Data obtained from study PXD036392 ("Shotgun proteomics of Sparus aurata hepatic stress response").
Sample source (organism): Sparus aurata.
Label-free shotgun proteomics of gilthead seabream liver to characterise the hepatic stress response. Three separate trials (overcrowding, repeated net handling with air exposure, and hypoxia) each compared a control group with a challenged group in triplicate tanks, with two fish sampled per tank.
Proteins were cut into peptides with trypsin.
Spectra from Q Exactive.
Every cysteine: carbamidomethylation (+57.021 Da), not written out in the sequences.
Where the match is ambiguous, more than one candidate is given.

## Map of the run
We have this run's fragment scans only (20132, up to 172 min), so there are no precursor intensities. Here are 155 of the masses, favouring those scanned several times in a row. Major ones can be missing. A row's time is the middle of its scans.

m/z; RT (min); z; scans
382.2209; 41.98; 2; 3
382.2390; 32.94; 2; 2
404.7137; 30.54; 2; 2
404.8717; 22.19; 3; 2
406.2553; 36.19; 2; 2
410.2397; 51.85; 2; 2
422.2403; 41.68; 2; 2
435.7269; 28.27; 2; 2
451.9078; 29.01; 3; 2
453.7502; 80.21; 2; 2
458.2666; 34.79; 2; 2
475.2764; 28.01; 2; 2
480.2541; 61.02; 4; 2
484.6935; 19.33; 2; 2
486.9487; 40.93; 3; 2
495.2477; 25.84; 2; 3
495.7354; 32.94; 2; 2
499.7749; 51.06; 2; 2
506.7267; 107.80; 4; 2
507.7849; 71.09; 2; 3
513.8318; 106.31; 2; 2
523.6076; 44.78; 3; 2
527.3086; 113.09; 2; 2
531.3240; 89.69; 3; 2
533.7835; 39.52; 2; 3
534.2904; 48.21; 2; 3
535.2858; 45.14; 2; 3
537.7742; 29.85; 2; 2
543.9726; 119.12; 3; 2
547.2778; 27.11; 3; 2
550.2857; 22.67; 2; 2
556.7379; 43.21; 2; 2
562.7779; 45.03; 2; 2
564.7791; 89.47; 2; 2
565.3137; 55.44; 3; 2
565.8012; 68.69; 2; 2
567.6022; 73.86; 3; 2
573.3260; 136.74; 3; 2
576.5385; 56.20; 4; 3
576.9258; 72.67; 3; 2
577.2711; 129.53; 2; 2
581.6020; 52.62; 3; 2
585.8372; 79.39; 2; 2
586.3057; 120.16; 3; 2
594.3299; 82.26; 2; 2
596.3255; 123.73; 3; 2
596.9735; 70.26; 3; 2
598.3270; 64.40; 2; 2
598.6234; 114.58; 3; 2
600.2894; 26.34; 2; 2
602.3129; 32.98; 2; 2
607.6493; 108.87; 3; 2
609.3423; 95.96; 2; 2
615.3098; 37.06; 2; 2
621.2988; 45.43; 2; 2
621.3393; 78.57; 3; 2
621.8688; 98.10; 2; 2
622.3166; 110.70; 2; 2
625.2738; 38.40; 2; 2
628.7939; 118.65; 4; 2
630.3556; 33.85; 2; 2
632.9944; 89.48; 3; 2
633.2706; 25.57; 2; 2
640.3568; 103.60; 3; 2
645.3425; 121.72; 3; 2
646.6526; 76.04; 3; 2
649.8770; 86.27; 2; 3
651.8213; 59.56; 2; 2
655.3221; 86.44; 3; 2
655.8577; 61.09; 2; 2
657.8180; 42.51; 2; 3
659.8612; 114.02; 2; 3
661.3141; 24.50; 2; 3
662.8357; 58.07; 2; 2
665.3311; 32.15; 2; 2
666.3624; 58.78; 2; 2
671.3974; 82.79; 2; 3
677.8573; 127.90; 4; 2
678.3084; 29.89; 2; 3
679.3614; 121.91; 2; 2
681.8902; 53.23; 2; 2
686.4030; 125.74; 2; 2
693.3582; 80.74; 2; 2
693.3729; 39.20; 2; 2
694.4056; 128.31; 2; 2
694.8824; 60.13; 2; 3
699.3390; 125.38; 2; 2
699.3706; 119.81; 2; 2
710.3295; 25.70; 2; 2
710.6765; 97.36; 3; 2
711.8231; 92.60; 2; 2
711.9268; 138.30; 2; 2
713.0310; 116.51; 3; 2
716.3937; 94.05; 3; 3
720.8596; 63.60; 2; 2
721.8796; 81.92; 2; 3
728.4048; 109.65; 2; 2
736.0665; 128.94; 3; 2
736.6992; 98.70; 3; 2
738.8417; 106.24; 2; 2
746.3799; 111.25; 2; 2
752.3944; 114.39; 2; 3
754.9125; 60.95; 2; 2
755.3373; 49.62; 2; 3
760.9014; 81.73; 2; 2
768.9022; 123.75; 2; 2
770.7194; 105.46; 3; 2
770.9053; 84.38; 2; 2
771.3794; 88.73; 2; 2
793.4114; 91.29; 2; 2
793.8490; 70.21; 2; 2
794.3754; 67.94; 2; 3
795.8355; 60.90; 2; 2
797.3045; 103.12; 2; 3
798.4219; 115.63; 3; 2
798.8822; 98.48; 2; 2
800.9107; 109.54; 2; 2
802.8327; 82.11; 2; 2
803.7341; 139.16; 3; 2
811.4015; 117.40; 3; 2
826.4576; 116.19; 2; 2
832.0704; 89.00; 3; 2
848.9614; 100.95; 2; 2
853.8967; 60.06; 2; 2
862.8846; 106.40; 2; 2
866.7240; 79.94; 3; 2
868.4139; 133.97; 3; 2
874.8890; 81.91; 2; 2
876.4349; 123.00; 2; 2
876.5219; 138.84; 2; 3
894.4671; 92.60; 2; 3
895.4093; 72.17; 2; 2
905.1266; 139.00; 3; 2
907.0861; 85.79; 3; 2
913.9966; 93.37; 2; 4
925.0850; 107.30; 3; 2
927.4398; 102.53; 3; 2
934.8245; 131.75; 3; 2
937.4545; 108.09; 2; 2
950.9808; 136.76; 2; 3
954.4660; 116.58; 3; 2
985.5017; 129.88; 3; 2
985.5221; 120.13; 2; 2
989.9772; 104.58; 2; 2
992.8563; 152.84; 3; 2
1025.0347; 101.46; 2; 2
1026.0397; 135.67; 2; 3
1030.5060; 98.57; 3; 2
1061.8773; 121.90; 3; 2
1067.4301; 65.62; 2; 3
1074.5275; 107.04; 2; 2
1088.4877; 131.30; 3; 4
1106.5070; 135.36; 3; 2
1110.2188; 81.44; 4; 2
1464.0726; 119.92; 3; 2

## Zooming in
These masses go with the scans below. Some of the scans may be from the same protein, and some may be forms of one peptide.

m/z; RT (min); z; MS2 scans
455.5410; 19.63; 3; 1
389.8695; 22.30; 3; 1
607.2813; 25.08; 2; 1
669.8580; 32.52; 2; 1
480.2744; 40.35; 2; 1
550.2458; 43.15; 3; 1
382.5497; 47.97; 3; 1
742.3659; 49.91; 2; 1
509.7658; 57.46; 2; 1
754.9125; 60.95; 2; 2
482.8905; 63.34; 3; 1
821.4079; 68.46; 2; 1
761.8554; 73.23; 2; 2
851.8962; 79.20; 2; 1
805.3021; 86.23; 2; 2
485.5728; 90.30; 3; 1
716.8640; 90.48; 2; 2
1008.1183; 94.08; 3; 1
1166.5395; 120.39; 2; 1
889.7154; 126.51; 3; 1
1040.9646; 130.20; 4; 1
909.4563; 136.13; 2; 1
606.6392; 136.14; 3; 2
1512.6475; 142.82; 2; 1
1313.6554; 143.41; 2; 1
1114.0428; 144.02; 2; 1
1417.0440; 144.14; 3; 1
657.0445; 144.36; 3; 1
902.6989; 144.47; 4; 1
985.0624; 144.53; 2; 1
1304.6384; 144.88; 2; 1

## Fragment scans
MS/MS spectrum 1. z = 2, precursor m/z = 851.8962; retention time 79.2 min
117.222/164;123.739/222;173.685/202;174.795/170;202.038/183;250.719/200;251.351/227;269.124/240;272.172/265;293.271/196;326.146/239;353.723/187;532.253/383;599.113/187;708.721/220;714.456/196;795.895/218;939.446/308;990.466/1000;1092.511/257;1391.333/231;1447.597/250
Ions assigned: 272.17 = y2 +PR; 532.25 = y4 +ME; 990.47 = y8; 269.12 = b4-18; 326.15 = b5-18
Possible peptides:
#1 GATGGPGNTPVFDMEPR [tentative]

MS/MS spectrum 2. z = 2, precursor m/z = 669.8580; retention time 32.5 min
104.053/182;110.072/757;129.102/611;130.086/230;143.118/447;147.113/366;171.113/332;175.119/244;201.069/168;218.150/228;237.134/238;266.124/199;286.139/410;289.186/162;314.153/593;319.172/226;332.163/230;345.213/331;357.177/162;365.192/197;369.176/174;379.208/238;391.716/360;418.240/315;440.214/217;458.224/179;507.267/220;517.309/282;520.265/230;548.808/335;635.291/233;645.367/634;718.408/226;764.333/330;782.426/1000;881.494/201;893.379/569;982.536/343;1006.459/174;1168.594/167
Ions assigned: 175.12 = y1 +R; 319.17 = y3 +SG; 418.24 = y4 +V; 517.31 = y5 +V; 645.37 = y6 +Q; 782.43 = y7 +H; 391.72 = y7^2; 881.49 = y8 +V; 982.54 = y9 +T; 171.11 = b2 +AV; 286.14 = b3 +D; 357.18 = b4 +A; 458.22 = b5 +T; 440.21 = b5-18; 143.12 = a2; 237.13 = int(VH); 266.12 = int(HQ); 365.19 = int(VHQ); 110.07 = Imm-H
Possible peptides:
#1 AVDATVHQVVSGR [firm]

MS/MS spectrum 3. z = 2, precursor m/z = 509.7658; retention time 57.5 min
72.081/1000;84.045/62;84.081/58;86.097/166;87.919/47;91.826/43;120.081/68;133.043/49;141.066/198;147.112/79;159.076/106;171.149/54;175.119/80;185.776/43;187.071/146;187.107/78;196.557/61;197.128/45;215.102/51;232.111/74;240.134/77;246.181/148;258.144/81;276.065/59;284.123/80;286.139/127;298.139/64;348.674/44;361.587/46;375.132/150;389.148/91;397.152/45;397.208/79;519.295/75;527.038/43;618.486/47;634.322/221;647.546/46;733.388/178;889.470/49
Ions assigned: 147.11 = y1 +K; 246.18 = y2 +V; 519.30 = y4 +CI; 634.32 = y5 +D; 733.39 = y6 +V; 187.07 = b2 +AD; 286.14 = b3 +V; 159.08 = a2; 258.14 = a3; 187.11 = int(DV-28); 215.10 = int(DV); 276.07 = int(DC); 375.13 = int(VDC); 389.15 = int(DCI); 72.08 = Imm-V; 84.08 = Imm-K-17; 86.10 = Imm-L/I; 133.04 = Imm-C(cam)
Possible peptides:
#1 ADVVDCIVK [good]

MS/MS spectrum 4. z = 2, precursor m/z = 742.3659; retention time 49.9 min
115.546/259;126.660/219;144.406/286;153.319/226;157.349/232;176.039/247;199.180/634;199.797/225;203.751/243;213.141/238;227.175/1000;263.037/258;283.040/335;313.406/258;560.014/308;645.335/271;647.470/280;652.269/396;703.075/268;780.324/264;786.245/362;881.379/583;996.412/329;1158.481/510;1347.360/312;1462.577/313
Ions assigned: 652.27 = y5; 780.32 = y6 +Q; 881.38 = y7 +T; 1158.48 = y9 +YN; 227.18 = b2 +LL; 199.18 = a2
Possible peptides:
#1 LLVYNTQTDTCR [good]

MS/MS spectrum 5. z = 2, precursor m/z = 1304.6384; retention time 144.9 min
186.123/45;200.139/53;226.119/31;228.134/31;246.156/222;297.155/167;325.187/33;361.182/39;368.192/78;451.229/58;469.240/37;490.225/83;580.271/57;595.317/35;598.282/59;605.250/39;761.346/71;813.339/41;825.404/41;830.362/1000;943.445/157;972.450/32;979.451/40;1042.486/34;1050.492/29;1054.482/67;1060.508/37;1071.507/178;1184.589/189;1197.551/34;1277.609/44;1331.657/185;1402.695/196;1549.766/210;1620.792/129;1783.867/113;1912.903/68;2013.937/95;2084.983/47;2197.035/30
Ions assigned: 246.16 = y2 +AR; 361.18 = y3 +D; 490.23 = y4 +E; 605.25 = y5 +D; 830.36 = y7 +PQ; 943.45 = y8 +I; 1071.51 = y9 +Q; 1184.59 = y10 +I; 1331.66 = y11 +F; 1402.70 = y12 +A; 1549.77 = y13 +F; 1620.79 = y14 +A; 1783.87 = y15 +Y; 1912.90 = y16 +E; 2013.94 = y17 +T; 2084.98 = y18 +A; 228.13 = b2 +NL; 325.19 = b3 +P; 595.32 = b6 +AQA; 825.40 = b8 +TE; 1277.61 = b12; 813.34 = y7-17; 1054.48 = y9-17; 1042.49 = b10-17; 200.14 = a2; 226.12 = int(PQ); 297.16 = int(PAQ); 368.19 = int(PAQA); 469.24 = int(PAQAT); 598.28 = int(PAQATE)
Possible peptides:
#1 NLPAQATEYAFAFIQIPQDEDAR [firm]

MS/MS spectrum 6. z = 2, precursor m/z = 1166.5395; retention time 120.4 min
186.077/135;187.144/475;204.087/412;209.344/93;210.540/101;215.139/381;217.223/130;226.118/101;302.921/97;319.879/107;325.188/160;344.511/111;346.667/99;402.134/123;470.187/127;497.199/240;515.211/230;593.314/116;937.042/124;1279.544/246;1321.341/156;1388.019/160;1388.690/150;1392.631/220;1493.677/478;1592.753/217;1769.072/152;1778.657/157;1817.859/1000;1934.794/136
Ions assigned: 1279.54 = y11; 1392.63 = y12 +L; 1493.68 = y13 +T; 1592.75 = y14 +V; 1817.86 = y17 +PGA; 515.21 = b5; 497.20 = b5-18; 187.14 = int(TL-28); 215.14 = int(TL); 226.12 = int(APG); 325.19 = int(PGAV)
Possible peptides:
#1 EAENAPGAVTLDEVARMDEDTV [tentative]

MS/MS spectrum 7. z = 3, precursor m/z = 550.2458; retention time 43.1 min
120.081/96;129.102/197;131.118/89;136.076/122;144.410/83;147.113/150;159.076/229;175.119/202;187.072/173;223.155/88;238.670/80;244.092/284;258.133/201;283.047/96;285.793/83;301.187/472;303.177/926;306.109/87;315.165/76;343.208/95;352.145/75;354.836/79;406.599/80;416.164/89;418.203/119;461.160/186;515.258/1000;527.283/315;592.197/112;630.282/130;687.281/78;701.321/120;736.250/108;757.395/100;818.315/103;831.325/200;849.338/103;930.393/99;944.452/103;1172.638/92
Ions assigned: 175.12 = y1 +R; 303.18 = y2 +Q; 418.20 = y3 +D; 515.26 = y4 +P; 258.13 = y4^2; 630.28 = y5 +D; 701.32 = y6 +A; 849.34 = b7; 831.33 = b7-18; 416.16 = b7-18^2; 930.39 = b8-18; 159.08 = int(AD-28); 187.07 = int(AD); 244.09 = int(DQ); 315.17 = int(GSVA); 461.16 = int(CYH); 592.20 = int(CYHM); 136.08 = Imm-Y
Possible peptides:
#1 ICYHMGSVADPDQR [firm]

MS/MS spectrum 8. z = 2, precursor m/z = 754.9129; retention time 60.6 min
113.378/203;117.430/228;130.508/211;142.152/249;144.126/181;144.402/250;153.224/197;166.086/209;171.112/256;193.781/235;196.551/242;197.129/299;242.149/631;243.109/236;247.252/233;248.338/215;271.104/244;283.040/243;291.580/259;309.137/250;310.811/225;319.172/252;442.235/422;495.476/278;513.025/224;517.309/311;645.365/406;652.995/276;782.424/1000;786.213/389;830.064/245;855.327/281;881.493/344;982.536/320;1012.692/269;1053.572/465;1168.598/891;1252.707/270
Compared with scan 2, the neutral mass is about 170.11 Da heavier. The peaks in common include scan 2's y3, y5, y6, y7, y8 and y9.
Ions assigned: 319.17 = y3 +SGR; 517.31 = y5 +VV; 645.37 = y6 +Q; 782.42 = y7 +H; 881.49 = y8 +V; 982.54 = y9 +T; 1053.57 = y10 +A; 1168.60 = y11 +D; 171.11 = b2 +LG; 242.15 = b3 +A
Possible peptides:
#1 LGAVDATVHQVVSGR [firm]

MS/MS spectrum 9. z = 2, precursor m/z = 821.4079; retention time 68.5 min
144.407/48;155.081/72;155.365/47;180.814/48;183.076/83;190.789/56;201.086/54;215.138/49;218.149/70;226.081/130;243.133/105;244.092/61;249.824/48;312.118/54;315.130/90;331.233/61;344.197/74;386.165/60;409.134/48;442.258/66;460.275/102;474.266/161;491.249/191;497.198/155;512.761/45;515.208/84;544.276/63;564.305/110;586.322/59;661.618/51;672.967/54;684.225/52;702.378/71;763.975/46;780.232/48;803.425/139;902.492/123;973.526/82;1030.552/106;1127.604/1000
Ions assigned: 474.27 = y4; 702.38 = y6 +LD; 803.43 = y7 +T; 902.49 = y8 +V; 973.53 = y9 +A; 1030.55 = y10 +G; 1127.60 = y11 +P; 564.31 = y11^2; 201.09 = b2 +EA; 515.21 = b5 +ENA; 183.08 = b2-18; 312.12 = b3-18; 497.20 = b5-18; 155.08 = int(PG); 215.14 = int(TL); 226.08 = int(EN-18); 244.09 = int(EN); 315.13 = int(AEN); 386.17 = int(AENA)
Possible peptides:
#1 EAENAPGAVTLDEVAR [firm]

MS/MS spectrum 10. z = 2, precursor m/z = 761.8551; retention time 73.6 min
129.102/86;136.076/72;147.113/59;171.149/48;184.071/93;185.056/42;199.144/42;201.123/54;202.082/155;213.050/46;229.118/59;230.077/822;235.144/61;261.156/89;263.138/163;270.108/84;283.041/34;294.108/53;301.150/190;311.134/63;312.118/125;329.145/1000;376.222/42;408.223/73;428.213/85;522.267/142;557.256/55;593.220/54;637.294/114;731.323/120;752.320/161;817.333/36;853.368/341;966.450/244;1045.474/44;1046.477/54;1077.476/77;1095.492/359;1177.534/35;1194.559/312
Ions assigned: 147.11 = y1 +K; 261.16 = y2 +N; 408.22 = y3 +F; 522.27 = y4 +N; 637.29 = y5 +D; 752.32 = y6 +D; 853.37 = y7 +T; 966.45 = y8 +L; 1095.49 = y9 +E; 1194.56 = y10 +V; 230.08 = b2 +ND; 329.15 = b3 +V; 428.21 = b4 +V; 557.26 = b5 +E; 129.10 = y1-18; 1077.48 = y9-18; 1177.53 = y10-17; 213.05 = b2-17; 311.13 = b3-18; 312.12 = b3-17; 202.08 = a2; 301.15 = a3; 171.15 = int(VV-28); 199.14 = int(VV); 201.12 = int(VE-28); 229.12 = int(VE)
Possible peptides:
#1 NDVVELTDDNFNK [firm]

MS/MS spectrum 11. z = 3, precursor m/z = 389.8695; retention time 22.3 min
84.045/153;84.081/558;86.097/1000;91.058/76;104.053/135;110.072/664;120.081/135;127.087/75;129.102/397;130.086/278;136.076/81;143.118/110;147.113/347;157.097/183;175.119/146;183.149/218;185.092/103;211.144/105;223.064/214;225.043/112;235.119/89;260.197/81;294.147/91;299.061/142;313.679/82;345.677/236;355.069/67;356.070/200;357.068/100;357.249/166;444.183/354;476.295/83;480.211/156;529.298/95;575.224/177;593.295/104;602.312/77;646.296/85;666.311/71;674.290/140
Ions assigned: 147.11 = y1 +K; 260.20 = y2 +L; 357.25 = y3 +P; 444.18 = b4; 575.22 = b5 +M; 674.29 = b6 +V; 129.10 = y1-18; 130.09 = y1-17; 476.30 = y4-18; 646.30 = a6; 183.15 = int(PL-28); 211.14 = int(PL); 235.12 = int(HP); 84.08 = Imm-K-17; 86.10 = Imm-L/I; 104.05 = Imm-M; 110.07 = Imm-H
Possible peptides:
#1 RGDDMVHPLK [firm]

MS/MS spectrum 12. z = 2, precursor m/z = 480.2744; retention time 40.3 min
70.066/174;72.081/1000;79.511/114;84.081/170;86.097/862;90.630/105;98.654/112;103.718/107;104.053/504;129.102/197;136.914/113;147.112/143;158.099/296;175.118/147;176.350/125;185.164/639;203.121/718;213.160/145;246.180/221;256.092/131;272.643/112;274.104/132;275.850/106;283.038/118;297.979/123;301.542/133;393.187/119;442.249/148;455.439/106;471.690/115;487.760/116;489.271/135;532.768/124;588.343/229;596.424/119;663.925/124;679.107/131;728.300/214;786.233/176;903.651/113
Ions assigned: no ion series assigned
Possible peptides: unknown

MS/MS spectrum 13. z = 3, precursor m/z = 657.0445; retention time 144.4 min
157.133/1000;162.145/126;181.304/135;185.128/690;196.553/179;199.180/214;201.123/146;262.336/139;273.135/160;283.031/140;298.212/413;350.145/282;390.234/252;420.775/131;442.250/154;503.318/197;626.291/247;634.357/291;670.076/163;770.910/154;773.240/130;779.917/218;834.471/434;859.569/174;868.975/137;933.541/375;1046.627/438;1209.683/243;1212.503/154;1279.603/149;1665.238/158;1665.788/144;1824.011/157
Ions assigned: 390.23 = y4; 503.32 = y5 +L; 634.36 = y6 +M; 834.47 = y8 +TV; 933.54 = y9 +V; 1046.63 = y10 +L; 1209.68 = y11 +Y; 779.92 = y14^2 +PDH; 185.13 = b2 +AL; 298.21 = b3 +L; 770.91 = y14-18^2; 157.13 = a2; 201.12 = int(VT); 350.15 = int(PDH); 626.29 = int(PDHYL)
Possible peptides:
#1 ALLLPDHYLVTVMLSGVK [firm]

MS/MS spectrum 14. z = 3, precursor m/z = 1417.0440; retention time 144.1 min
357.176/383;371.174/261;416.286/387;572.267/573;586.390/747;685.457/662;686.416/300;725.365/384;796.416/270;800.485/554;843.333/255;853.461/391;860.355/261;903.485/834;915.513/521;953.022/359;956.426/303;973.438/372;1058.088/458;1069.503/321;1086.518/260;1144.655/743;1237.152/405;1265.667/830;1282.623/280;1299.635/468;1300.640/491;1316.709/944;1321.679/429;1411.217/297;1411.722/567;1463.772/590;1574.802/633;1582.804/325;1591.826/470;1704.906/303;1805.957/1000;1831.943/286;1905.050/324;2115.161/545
Ions assigned: 416.29 = y4; 586.39 = y6 +GL; 685.46 = y7 +V; 800.49 = y8 +D; 915.51 = y9 +D; 1144.66 = y11 +TK; 1316.71 = y13 +GD; 1463.77 = y14 +F; 1591.83 = y15 +Q; 796.42 = y15^2; 1704.91 = y16 +I; 1805.96 = y17 +T; 903.49 = y17^2; 1905.05 = y18 +V; 953.02 = y18^2; 2115.16 = y20 +PL; 1058.09 = y20^2; 1237.15 = y23^2 +PTC; 1265.67 = y24^2 +G; 1411.22 = y26^2 +YQ; 357.18 = b3 +DIQ; 572.27 = b5 +NT; 860.36 = b7 +QC; 973.44 = b8 +L; 1086.52 = b9 +L; 1299.64 = b11 +NV; 1574.80 = y15-17; 843.33 = b7-17; 1069.50 = b9-17; 371.17 = int(CPL); 1300.64 = b11+i; 1411.72 = y26^2+i
Possible peptides:
#1 DIQNTQCLLNVEYQGPTCPLVTIQFGDTKDDVGLGLVK [firm]

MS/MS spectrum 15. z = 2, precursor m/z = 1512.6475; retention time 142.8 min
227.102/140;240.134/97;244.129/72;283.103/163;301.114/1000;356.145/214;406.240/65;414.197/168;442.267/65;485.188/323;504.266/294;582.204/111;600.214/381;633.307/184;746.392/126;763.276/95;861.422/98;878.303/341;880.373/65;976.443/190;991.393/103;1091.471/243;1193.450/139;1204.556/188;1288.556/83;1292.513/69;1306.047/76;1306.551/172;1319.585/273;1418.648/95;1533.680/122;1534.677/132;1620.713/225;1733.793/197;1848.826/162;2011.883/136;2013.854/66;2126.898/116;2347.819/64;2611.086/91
Ions assigned: 504.27 = y4; 633.31 = y5 +E; 746.39 = y6 +L; 861.42 = y7 +D; 976.44 = y8 +D; 1091.47 = y9 +D; 1204.56 = y10 +L; 1319.59 = y11 +D; 1418.65 = y12 +V; 1533.68 = y13 +D; 1620.71 = y14 +S; 1733.79 = y15 +L; 1848.83 = y16 +D; 2011.88 = y17 +Y; 2126.90 = y18 +D; 2611.09 = y22; 1306.05 = y22^2; 301.11 = b3 +DGQ; 414.20 = b4 +L; 283.10 = b3-18; 880.37 = b8-18; 227.10 = int(PE); 244.13 = int(KD); 356.15 = int(PEE); 485.19 = int(PEEE); 600.21 = int(PEEED); 763.28 = int(PEEEDY); 1306.55 = y22^2+i; 1534.68 = y13+i
Possible peptides:
#1 DGQLPEEEDYDLSDVDLDDDLEKDEL [firm]

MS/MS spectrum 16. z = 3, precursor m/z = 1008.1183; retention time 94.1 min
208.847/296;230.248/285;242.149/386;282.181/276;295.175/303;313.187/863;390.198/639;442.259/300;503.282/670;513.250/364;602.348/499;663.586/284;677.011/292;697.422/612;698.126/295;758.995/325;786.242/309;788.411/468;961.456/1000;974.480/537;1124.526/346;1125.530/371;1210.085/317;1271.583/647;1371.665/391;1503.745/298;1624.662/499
Ions assigned: 390.20 = y3 +NEK; 503.28 = y4 +I; 602.35 = y5 +V; 788.41 = y7 +GE; 974.48 = y9 +GE; 1624.66 = y14; 242.15 = b2 +QL; 313.19 = b3 +A; 295.18 = b3-18; 513.25 = int(PGMVQ)
Possible peptides:
#1 QLAPGMVQQMQSVCTDCNGEGEVINEK [good]
Likely also present: AIPTCTVFYPSDAVSTER (2+, m/z 1007.49): 282.18 = b3; 961.46 = y9; 1124.53 = y10; 1271.58 = y11

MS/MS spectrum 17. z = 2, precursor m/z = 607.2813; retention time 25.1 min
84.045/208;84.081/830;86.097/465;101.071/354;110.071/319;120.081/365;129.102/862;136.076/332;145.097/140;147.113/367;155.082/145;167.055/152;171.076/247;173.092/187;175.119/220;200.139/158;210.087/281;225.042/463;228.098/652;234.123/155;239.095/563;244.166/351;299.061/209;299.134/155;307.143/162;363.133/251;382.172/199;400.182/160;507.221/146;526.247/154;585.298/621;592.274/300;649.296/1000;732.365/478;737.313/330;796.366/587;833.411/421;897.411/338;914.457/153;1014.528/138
Ions assigned: 147.11 = y1 +K; 244.17 = y2 +P; 592.27 = y6; 649.30 = y7 +G; 796.37 = y8 +F; 897.41 = y9 +T; 129.10 = y1-18; 585.30 = y7-64; 732.37 = y8-64; 833.41 = y9-64; 526.25 = y11-18^2; 228.10 = b3-18; 299.13 = b4-18; 400.18 = b5-18; 84.08 = Imm-K-17; 120.08 = Imm-F
Possible peptides:
#1 GSTATFGGGSM(ox)PK [firm]

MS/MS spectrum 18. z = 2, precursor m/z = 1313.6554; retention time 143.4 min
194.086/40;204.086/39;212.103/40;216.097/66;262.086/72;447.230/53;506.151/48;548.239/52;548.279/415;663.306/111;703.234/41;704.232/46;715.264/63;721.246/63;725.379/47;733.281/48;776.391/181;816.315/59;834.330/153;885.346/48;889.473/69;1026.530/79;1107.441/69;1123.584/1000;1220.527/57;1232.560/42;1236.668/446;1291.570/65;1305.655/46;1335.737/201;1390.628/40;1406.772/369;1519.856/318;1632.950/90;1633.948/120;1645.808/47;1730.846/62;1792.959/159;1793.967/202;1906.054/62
Ions assigned: 447.23 = y5; 548.28 = y6 +T; 663.31 = y7 +D; 776.39 = y8 +L; 889.47 = y9 +I; 1026.53 = y10 +H; 1123.58 = y11 +P; 1236.67 = y12 +L; 1335.74 = y13 +V; 1406.77 = y14 +A; 1519.86 = y15 +I; 1632.95 = y16 +I; 1792.96 = y17 +C; 1906.05 = y18 +L; 262.09 = b2 +TC; 506.15 = b4 +ED; 721.25 = b6 +SQ; 834.33 = b7 +L; 1107.44 = b9 +CI; 1220.53 = b10 +I; 1291.57 = b11 +A; 1390.63 = b12 +V; 703.23 = b6-18; 816.32 = b7-18; 216.10 = int(SQ); 1633.95 = y16+i; 1793.97 = y17+i
Possible peptides:
#1 TCEDSQLCIIAVLPHILDTGASGR [firm]

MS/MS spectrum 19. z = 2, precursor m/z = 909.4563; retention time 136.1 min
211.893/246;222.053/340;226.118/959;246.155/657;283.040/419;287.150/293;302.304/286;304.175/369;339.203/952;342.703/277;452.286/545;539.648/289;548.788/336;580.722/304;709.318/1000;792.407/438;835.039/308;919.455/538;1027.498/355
Ions assigned: 246.16 = y2 +AR; 304.18 = b2 +FR; 792.41 = b6; 287.15 = b2-17
Possible peptides:
#1 FRPLYDIPYMFEAR [tentative]

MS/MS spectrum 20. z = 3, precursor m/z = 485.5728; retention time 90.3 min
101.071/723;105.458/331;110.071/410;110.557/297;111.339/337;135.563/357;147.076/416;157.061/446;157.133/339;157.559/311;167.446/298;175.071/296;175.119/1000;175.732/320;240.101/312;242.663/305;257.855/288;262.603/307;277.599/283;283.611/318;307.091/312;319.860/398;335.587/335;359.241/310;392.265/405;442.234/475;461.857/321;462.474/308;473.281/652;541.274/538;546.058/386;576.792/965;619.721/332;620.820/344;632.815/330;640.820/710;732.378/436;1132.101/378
Ions assigned: 175.12 = y1 +R; 359.24 = y3 +AL; 473.28 = y4 +N; 732.38 = y7 +GAM; 541.27 = y10^2 +IVD(na); 576.79 = y11^2 +A; 640.82 = y12^2 +Q; 175.07 = b2 +SS; 157.06 = b2-18; 147.08 = a2; 101.07 = Imm-Q
Possible peptides:
#1 SSQAIVDGAMNALR, carrying a sodium ion in place of a proton (+21.982 Da) at an undetermined site [good]

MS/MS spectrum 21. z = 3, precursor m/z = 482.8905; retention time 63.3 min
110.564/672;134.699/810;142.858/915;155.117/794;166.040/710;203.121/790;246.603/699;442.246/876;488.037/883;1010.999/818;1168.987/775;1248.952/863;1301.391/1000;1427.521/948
Ions assigned: 203.12 = y3^2 +VMR
Possible peptides:
#1 FEDFSISSEVMR [tentative]

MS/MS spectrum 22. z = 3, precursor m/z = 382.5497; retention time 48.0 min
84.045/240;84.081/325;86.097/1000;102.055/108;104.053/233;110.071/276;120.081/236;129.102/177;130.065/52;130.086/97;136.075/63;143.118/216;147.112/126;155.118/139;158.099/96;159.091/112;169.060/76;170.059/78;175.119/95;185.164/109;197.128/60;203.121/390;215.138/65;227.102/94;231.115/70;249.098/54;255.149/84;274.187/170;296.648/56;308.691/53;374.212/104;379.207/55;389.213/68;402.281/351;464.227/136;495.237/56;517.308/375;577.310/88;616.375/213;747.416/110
Ions assigned: 147.11 = y1 +K; 402.28 = y3 +VR; 517.31 = y4 +D; 616.38 = y5 +V; 308.69 = y5^2; 747.42 = y6 +M; 374.21 = y6^2; 129.10 = y1-18; 130.09 = y1-17; 169.06 = b2-18; 102.06 = a1; 203.12 = int(VM-28); 231.12 = int(VM); 84.05 = Imm-E-18; 84.08 = Imm-K-17; 86.10 = Imm-L/I; 104.05 = Imm-M
Possible peptides:
#1 EGLVMVDVRK [firm]

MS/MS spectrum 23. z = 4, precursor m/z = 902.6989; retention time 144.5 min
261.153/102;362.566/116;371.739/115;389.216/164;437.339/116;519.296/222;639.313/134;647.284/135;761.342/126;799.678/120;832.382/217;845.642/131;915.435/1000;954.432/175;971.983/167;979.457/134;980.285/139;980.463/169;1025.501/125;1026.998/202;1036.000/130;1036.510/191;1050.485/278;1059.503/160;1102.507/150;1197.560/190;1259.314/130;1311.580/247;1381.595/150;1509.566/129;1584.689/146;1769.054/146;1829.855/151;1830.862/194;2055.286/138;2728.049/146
Ions assigned: 519.30 = y4; 1829.86 = y16; 915.44 = y16^2; 971.98 = y17^2 +I; 1036.00 = y18^2 +Q; 1059.50 = b10; 1027.00 = y18-18^2; 389.22 = int(FIQ); 1036.51 = y18^2+i; 1830.86 = y16+i
Possible peptides:
#1 NLPAQATEYAFAFIQIPQDEDARADVVDCIVK [tentative]

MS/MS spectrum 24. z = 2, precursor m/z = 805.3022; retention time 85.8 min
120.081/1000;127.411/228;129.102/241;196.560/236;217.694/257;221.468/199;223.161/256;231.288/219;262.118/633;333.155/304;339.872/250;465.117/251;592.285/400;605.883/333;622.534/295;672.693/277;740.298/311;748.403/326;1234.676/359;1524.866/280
Ions assigned: 740.30 = y6; 262.12 = b2 +FN; 333.16 = b3 +A; 129.10 = y1-18; 120.08 = Imm-F
Possible peptides:
#1 FNACDFDDMM(ox)AEK [tentative]
#2 FNACDFDDM(ox)MAEK [tentative]

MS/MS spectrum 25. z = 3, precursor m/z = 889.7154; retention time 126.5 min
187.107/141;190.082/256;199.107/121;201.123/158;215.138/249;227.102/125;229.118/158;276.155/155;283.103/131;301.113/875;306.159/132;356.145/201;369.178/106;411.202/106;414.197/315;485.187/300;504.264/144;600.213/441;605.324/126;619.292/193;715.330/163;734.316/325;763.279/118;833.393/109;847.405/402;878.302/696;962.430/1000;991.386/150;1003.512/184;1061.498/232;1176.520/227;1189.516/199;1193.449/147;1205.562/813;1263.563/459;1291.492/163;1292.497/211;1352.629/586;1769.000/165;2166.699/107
Relative to scan 15, the neutral mass is about 357.16 Da lighter. The peaks in common include that scan's b3 and b4. Moved by the same mass: that scan's y5 to 276.16 (y2 here), y7 to 504.26 (y4 here), y8 to 619.29 (y5 here), y9 to 734.32 (y6 here), y10 to 847.41 (y7 here).
Ions assigned: 276.16 = y2 +EK; 504.26 = y4 +DL; 619.29 = y5 +D; 734.32 = y6 +D; 847.41 = y7 +L; 962.43 = y8 +D; 1061.50 = y9 +V; 1176.52 = y10 +D; 1263.56 = y11 +S; 301.11 = b3 +DGQ; 414.20 = b4 +L; 1291.49 = b11; 283.10 = b3-18; 199.11 = int(PE-28); 201.12 = int(LS); 227.10 = int(PE); 229.12 = int(DL); 356.15 = int(PEE); 485.19 = int(PEEE); 600.21 = int(PEEED); 763.28 = int(PEEEDY); 1292.50 = b11+i
Possible peptides:
#1 DGQLPEEEDYDLSDVDLDDDLEK [firm]

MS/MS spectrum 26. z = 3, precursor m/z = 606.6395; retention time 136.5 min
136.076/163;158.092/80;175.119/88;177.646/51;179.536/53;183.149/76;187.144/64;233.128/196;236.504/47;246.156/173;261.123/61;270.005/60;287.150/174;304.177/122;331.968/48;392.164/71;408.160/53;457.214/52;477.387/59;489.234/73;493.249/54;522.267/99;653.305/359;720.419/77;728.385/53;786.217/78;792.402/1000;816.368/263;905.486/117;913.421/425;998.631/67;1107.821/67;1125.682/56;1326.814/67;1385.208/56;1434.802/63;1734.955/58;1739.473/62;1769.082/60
Ions assigned: 175.12 = y1 +R; 246.16 = y2 +A; 522.27 = y4 +FE; 653.31 = y5 +M; 816.37 = y6 +Y; 913.42 = y7 +P; 457.21 = y7^2; 304.18 = b2 +FR; 792.40 = b6; 905.49 = b7 +I; 158.09 = y1-17; 287.15 = b2-17; 233.13 = int(PY-28); 261.12 = int(PY); 392.16 = int(PYM); 408.16 = int(MFE); 489.23 = int(PLYD); 136.08 = Imm-Y
Possible peptides:
#1 FRPLYDIPYMFEAR [firm]

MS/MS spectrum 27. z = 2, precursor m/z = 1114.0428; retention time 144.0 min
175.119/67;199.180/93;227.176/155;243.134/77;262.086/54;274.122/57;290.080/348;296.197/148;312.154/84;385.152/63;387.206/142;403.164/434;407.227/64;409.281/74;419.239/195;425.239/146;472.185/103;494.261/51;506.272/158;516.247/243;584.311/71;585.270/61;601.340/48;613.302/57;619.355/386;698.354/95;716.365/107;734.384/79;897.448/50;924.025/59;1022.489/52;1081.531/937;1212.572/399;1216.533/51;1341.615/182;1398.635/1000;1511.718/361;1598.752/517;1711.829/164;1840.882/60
Ions assigned: 175.12 = y1 +R; 419.24 = y3 +PF; 506.27 = y4 +S; 619.36 = y5 +L; 734.38 = y6 +D; 897.45 = y7 +Y; 1081.53 = y9 +PS; 1212.57 = y10 +M; 1341.62 = y11 +E; 1398.64 = y12 +G; 1511.72 = y13 +L; 1598.75 = y14 +S; 1711.83 = y15 +L; 1840.88 = y16 +E; 227.18 = b2 +LL; 387.21 = b3 +C; 516.25 = b4 +E; 716.37 = b6 +LS; 601.34 = y5-18; 698.35 = b6-18; 199.18 = a2; 243.13 = int(EL); 262.09 = int(CE-28); 274.12 = int(LC); 290.08 = int(CE); 385.15 = int(LCE-18); 403.16 = int(LCE)
Possible peptides:
#1 LLCELSLGEMPSYDLSPFR [firm]

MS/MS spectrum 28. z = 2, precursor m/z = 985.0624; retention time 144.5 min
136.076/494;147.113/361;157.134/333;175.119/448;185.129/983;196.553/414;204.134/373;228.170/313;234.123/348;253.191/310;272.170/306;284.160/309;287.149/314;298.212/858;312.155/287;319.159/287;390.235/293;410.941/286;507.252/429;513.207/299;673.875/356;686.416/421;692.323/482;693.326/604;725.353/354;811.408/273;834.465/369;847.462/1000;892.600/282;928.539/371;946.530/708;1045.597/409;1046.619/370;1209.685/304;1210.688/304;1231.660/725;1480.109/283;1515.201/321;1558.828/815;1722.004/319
Same neutral mass as scan 13, in a different charge state and at about the same time. Recurring here: that scan's b2, b3, y4, y8, y10 and y11.
Ions assigned: 147.11 = y1 +K; 390.24 = y4 +SGV; 834.47 = y8; 1046.62 = y10 +LV; 1209.69 = y11 +Y; 673.88 = y12^2 +H; 1558.83 = y14 +PD; 185.13 = b2 +AL; 298.21 = b3 +L; 228.17 = y2-18; 157.13 = a2; 513.21 = int(PDHY); 136.08 = Imm-Y; 1210.69 = y11+i
Possible peptides:
#1 ALLLPDHYLVTVMLSGVK [firm]

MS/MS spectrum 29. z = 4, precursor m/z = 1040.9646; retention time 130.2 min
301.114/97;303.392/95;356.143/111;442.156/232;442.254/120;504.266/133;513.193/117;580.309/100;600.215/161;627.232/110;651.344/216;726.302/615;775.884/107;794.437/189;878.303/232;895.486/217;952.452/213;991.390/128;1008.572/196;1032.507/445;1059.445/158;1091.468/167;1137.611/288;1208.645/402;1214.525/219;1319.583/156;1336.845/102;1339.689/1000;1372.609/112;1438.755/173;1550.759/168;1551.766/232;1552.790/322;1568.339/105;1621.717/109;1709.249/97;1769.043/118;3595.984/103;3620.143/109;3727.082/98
Compared with scan 15, the neutral mass is about 1136.55 Da heavier. Shared peaks include that scan's y4, y9 and y11. Shifted by that mass: scan 15's b4 to 1550.76 (b14 here).
Ions assigned: 504.27 = y4; 1091.47 = y9; 1319.58 = y11 +DL; 580.31 = b5; 651.34 = b6 +A; 952.45 = b8 +WD; 1550.76 = b14; 775.88 = b14^2; 1214.53 = b21^2; 1551.77 = b14+i
Possible peptides:
#1 IHTVEAWDGKDGQLPEEEDYDLSDVDLDDDLEKDEL [tentative]

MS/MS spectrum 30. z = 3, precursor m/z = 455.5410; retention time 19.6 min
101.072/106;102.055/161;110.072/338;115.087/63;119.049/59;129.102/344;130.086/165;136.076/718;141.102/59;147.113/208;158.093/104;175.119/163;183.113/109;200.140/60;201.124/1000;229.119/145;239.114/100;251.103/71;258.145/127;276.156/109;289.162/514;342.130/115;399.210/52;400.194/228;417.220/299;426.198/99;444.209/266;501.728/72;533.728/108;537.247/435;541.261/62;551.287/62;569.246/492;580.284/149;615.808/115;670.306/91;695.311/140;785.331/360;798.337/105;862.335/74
Ions assigned: 175.12 = y1 +R; 289.16 = y3 +GG; 417.22 = y4 +Q; 580.28 = y5 +Y; 695.31 = y6 +D; 444.21 = b4; 541.26 = b5 +P; 670.31 = b6 +E; 785.33 = b7 +D; 158.09 = y1-17; 399.21 = y4-18; 400.19 = y4-17; 426.20 = b4-18; 342.13 = int(PED); 101.07 = Imm-Q; 102.06 = Imm-E; 136.08 = Imm-Y
Possible peptides:
#1 KGEEPEDYQGGR [firm]

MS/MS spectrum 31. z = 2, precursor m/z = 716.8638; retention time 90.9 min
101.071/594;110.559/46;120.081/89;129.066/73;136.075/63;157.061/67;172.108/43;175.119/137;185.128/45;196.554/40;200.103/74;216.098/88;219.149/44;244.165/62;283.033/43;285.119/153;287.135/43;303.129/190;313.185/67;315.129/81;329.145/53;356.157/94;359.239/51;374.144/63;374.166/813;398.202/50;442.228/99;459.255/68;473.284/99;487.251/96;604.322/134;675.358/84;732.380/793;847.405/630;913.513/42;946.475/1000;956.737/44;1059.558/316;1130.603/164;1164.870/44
Relative to scan 20, this peptide measures about 21.98 Da lighter. Recurring here: scan 20's y1, y3, y4 and y7.
Ions assigned: 175.12 = y1 +R; 359.24 = y3 +AL; 473.28 = y4 +N; 604.32 = y5 +M; 675.36 = y6 +A; 732.38 = y7 +G; 847.41 = y8 +D; 946.48 = y9 +V; 1059.56 = y10 +I; 1130.60 = y11 +A; 303.13 = b3 +SSQ; 374.17 = b4 +A; 487.25 = b5 +I; 157.06 = b2-18; 285.12 = b3-18; 356.16 = b4-18; 459.26 = a5; 129.07 = int(GA); 172.11 = int(QA-28); 185.13 = int(AI); 200.10 = int(QA); 216.10 = int(SQ); 287.14 = int(SQA); 313.19 = int(QAI); 101.07 = Imm-Q
Possible peptides:
#1 SSQAIVDGAMNALR [firm]

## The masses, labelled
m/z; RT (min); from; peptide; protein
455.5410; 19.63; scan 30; KGEEPEDYQGGR; PDIA6
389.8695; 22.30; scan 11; RGDDMVHPLK; DNAJA2
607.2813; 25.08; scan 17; GSTATFGGGSM(ox)PK; PDIA6
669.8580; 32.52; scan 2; AVDATVHQVVSGR; PDIA6
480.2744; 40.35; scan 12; unlabelled; -
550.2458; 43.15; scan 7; ICYHMGSVADPDQR; PIPOX
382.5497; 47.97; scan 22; EGLVMVDVRK; SND1
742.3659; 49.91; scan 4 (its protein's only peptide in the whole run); LLVYNTQTDTCR; GORASP1 (rests on one peptide)
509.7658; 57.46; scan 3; ADVVDCIVK; SND1
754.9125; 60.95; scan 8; LGAVDATVHQVVSGR; PDIA6
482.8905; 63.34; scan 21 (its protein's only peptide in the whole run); FEDFSISSEVMR (uncertain); HAT C-terminal dimerisation domain-containing protein (A0A671UFK4), if the peptide is right (rests on one peptide)
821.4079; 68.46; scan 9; EAENAPGAVTLDEVAR; SLC16A1
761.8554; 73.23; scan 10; NDVVELTDDNFNK; PDIA6
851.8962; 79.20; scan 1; GATGGPGNTPVFDMEPR (uncertain); IFI35, if the peptide is right
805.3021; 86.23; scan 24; FNACDFDDMM(ox)AEK (site uncertain); RPL10L
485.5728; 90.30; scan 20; SSQAIVDGAMNALR, carrying a sodium ion in place of a proton (+21.982 Da) at an undetermined site; PDIA6
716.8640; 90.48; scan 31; SSQAIVDGAMNALR; PDIA6
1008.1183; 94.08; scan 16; QLAPGMVQQMQSVCTDCNGEGEVINEK; DNAJA2
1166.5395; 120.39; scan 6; EAENAPGAVTLDEVARMDEDTV (uncertain); SLC16A1, if the peptide is right
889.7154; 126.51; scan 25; DGQLPEEEDYDLSDVDLDDDLEK; PDIA6
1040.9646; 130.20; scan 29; IHTVEAWDGKDGQLPEEEDYDLSDVDLDDDLEKDEL (uncertain); PDIA6, if the peptide is right
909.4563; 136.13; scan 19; FRPLYDIPYMFEAR (uncertain); SND1, if the peptide is right
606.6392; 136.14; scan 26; FRPLYDIPYMFEAR; SND1
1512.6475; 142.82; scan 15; DGQLPEEEDYDLSDVDLDDDLEKDEL; PDIA6
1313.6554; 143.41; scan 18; TCEDSQLCIIAVLPHILDTGASGR; PDIA6
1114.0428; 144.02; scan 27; LLCELSLGEMPSYDLSPFR; PIPOX
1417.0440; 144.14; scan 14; DIQNTQCLLNVEYQGPTCPLVTIQFGDTKDDVGLGLVK; SND1
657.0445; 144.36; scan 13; ALLLPDHYLVTVMLSGVK; SND1
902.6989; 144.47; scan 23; NLPAQATEYAFAFIQIPQDEDARADVVDCIVK (uncertain); SND1, if the peptide is right
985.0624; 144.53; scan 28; ALLLPDHYLVTVMLSGVK; SND1
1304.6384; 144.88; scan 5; NLPAQATEYAFAFIQIPQDEDAR; SND1

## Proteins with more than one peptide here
- Scans 2, 8, 10, 15, 17, 18, 20, 25, 30 and 31: 9 peptides of Protein disulfide-isomerase A6 (PDIA6, A0A671WDS1). These scans cover residues 122-135, 165-177, 222-236, 250-261, 295-318, 398-410 and 421-446 of its 446 residues. Scan 29 may belong here too.
- Scans 3, 5, 13, 14, 22, 26 and 28: 6 peptides of Staphylococcal nuclease domain-containing protein (SND1, A0A671Z3A8). These scans cover residues 210-227, 391-404 and 789-868 of its 911 residues. Scans 19 and 23 may belong here too.
- Scans 7 and 27: 2 peptides of Peroxisomal sarcosine oxidase (PIPOX, A0A671X410). These scans cover residues 272-285 and 359-377 of its 389 residues.
- Scans 11 and 16: 2 peptides of DnaJ homolog subfamily A member 2 (DNAJA2, A0A671VM37). These scans cover residues 130-139 and 191-217 of its 429 residues.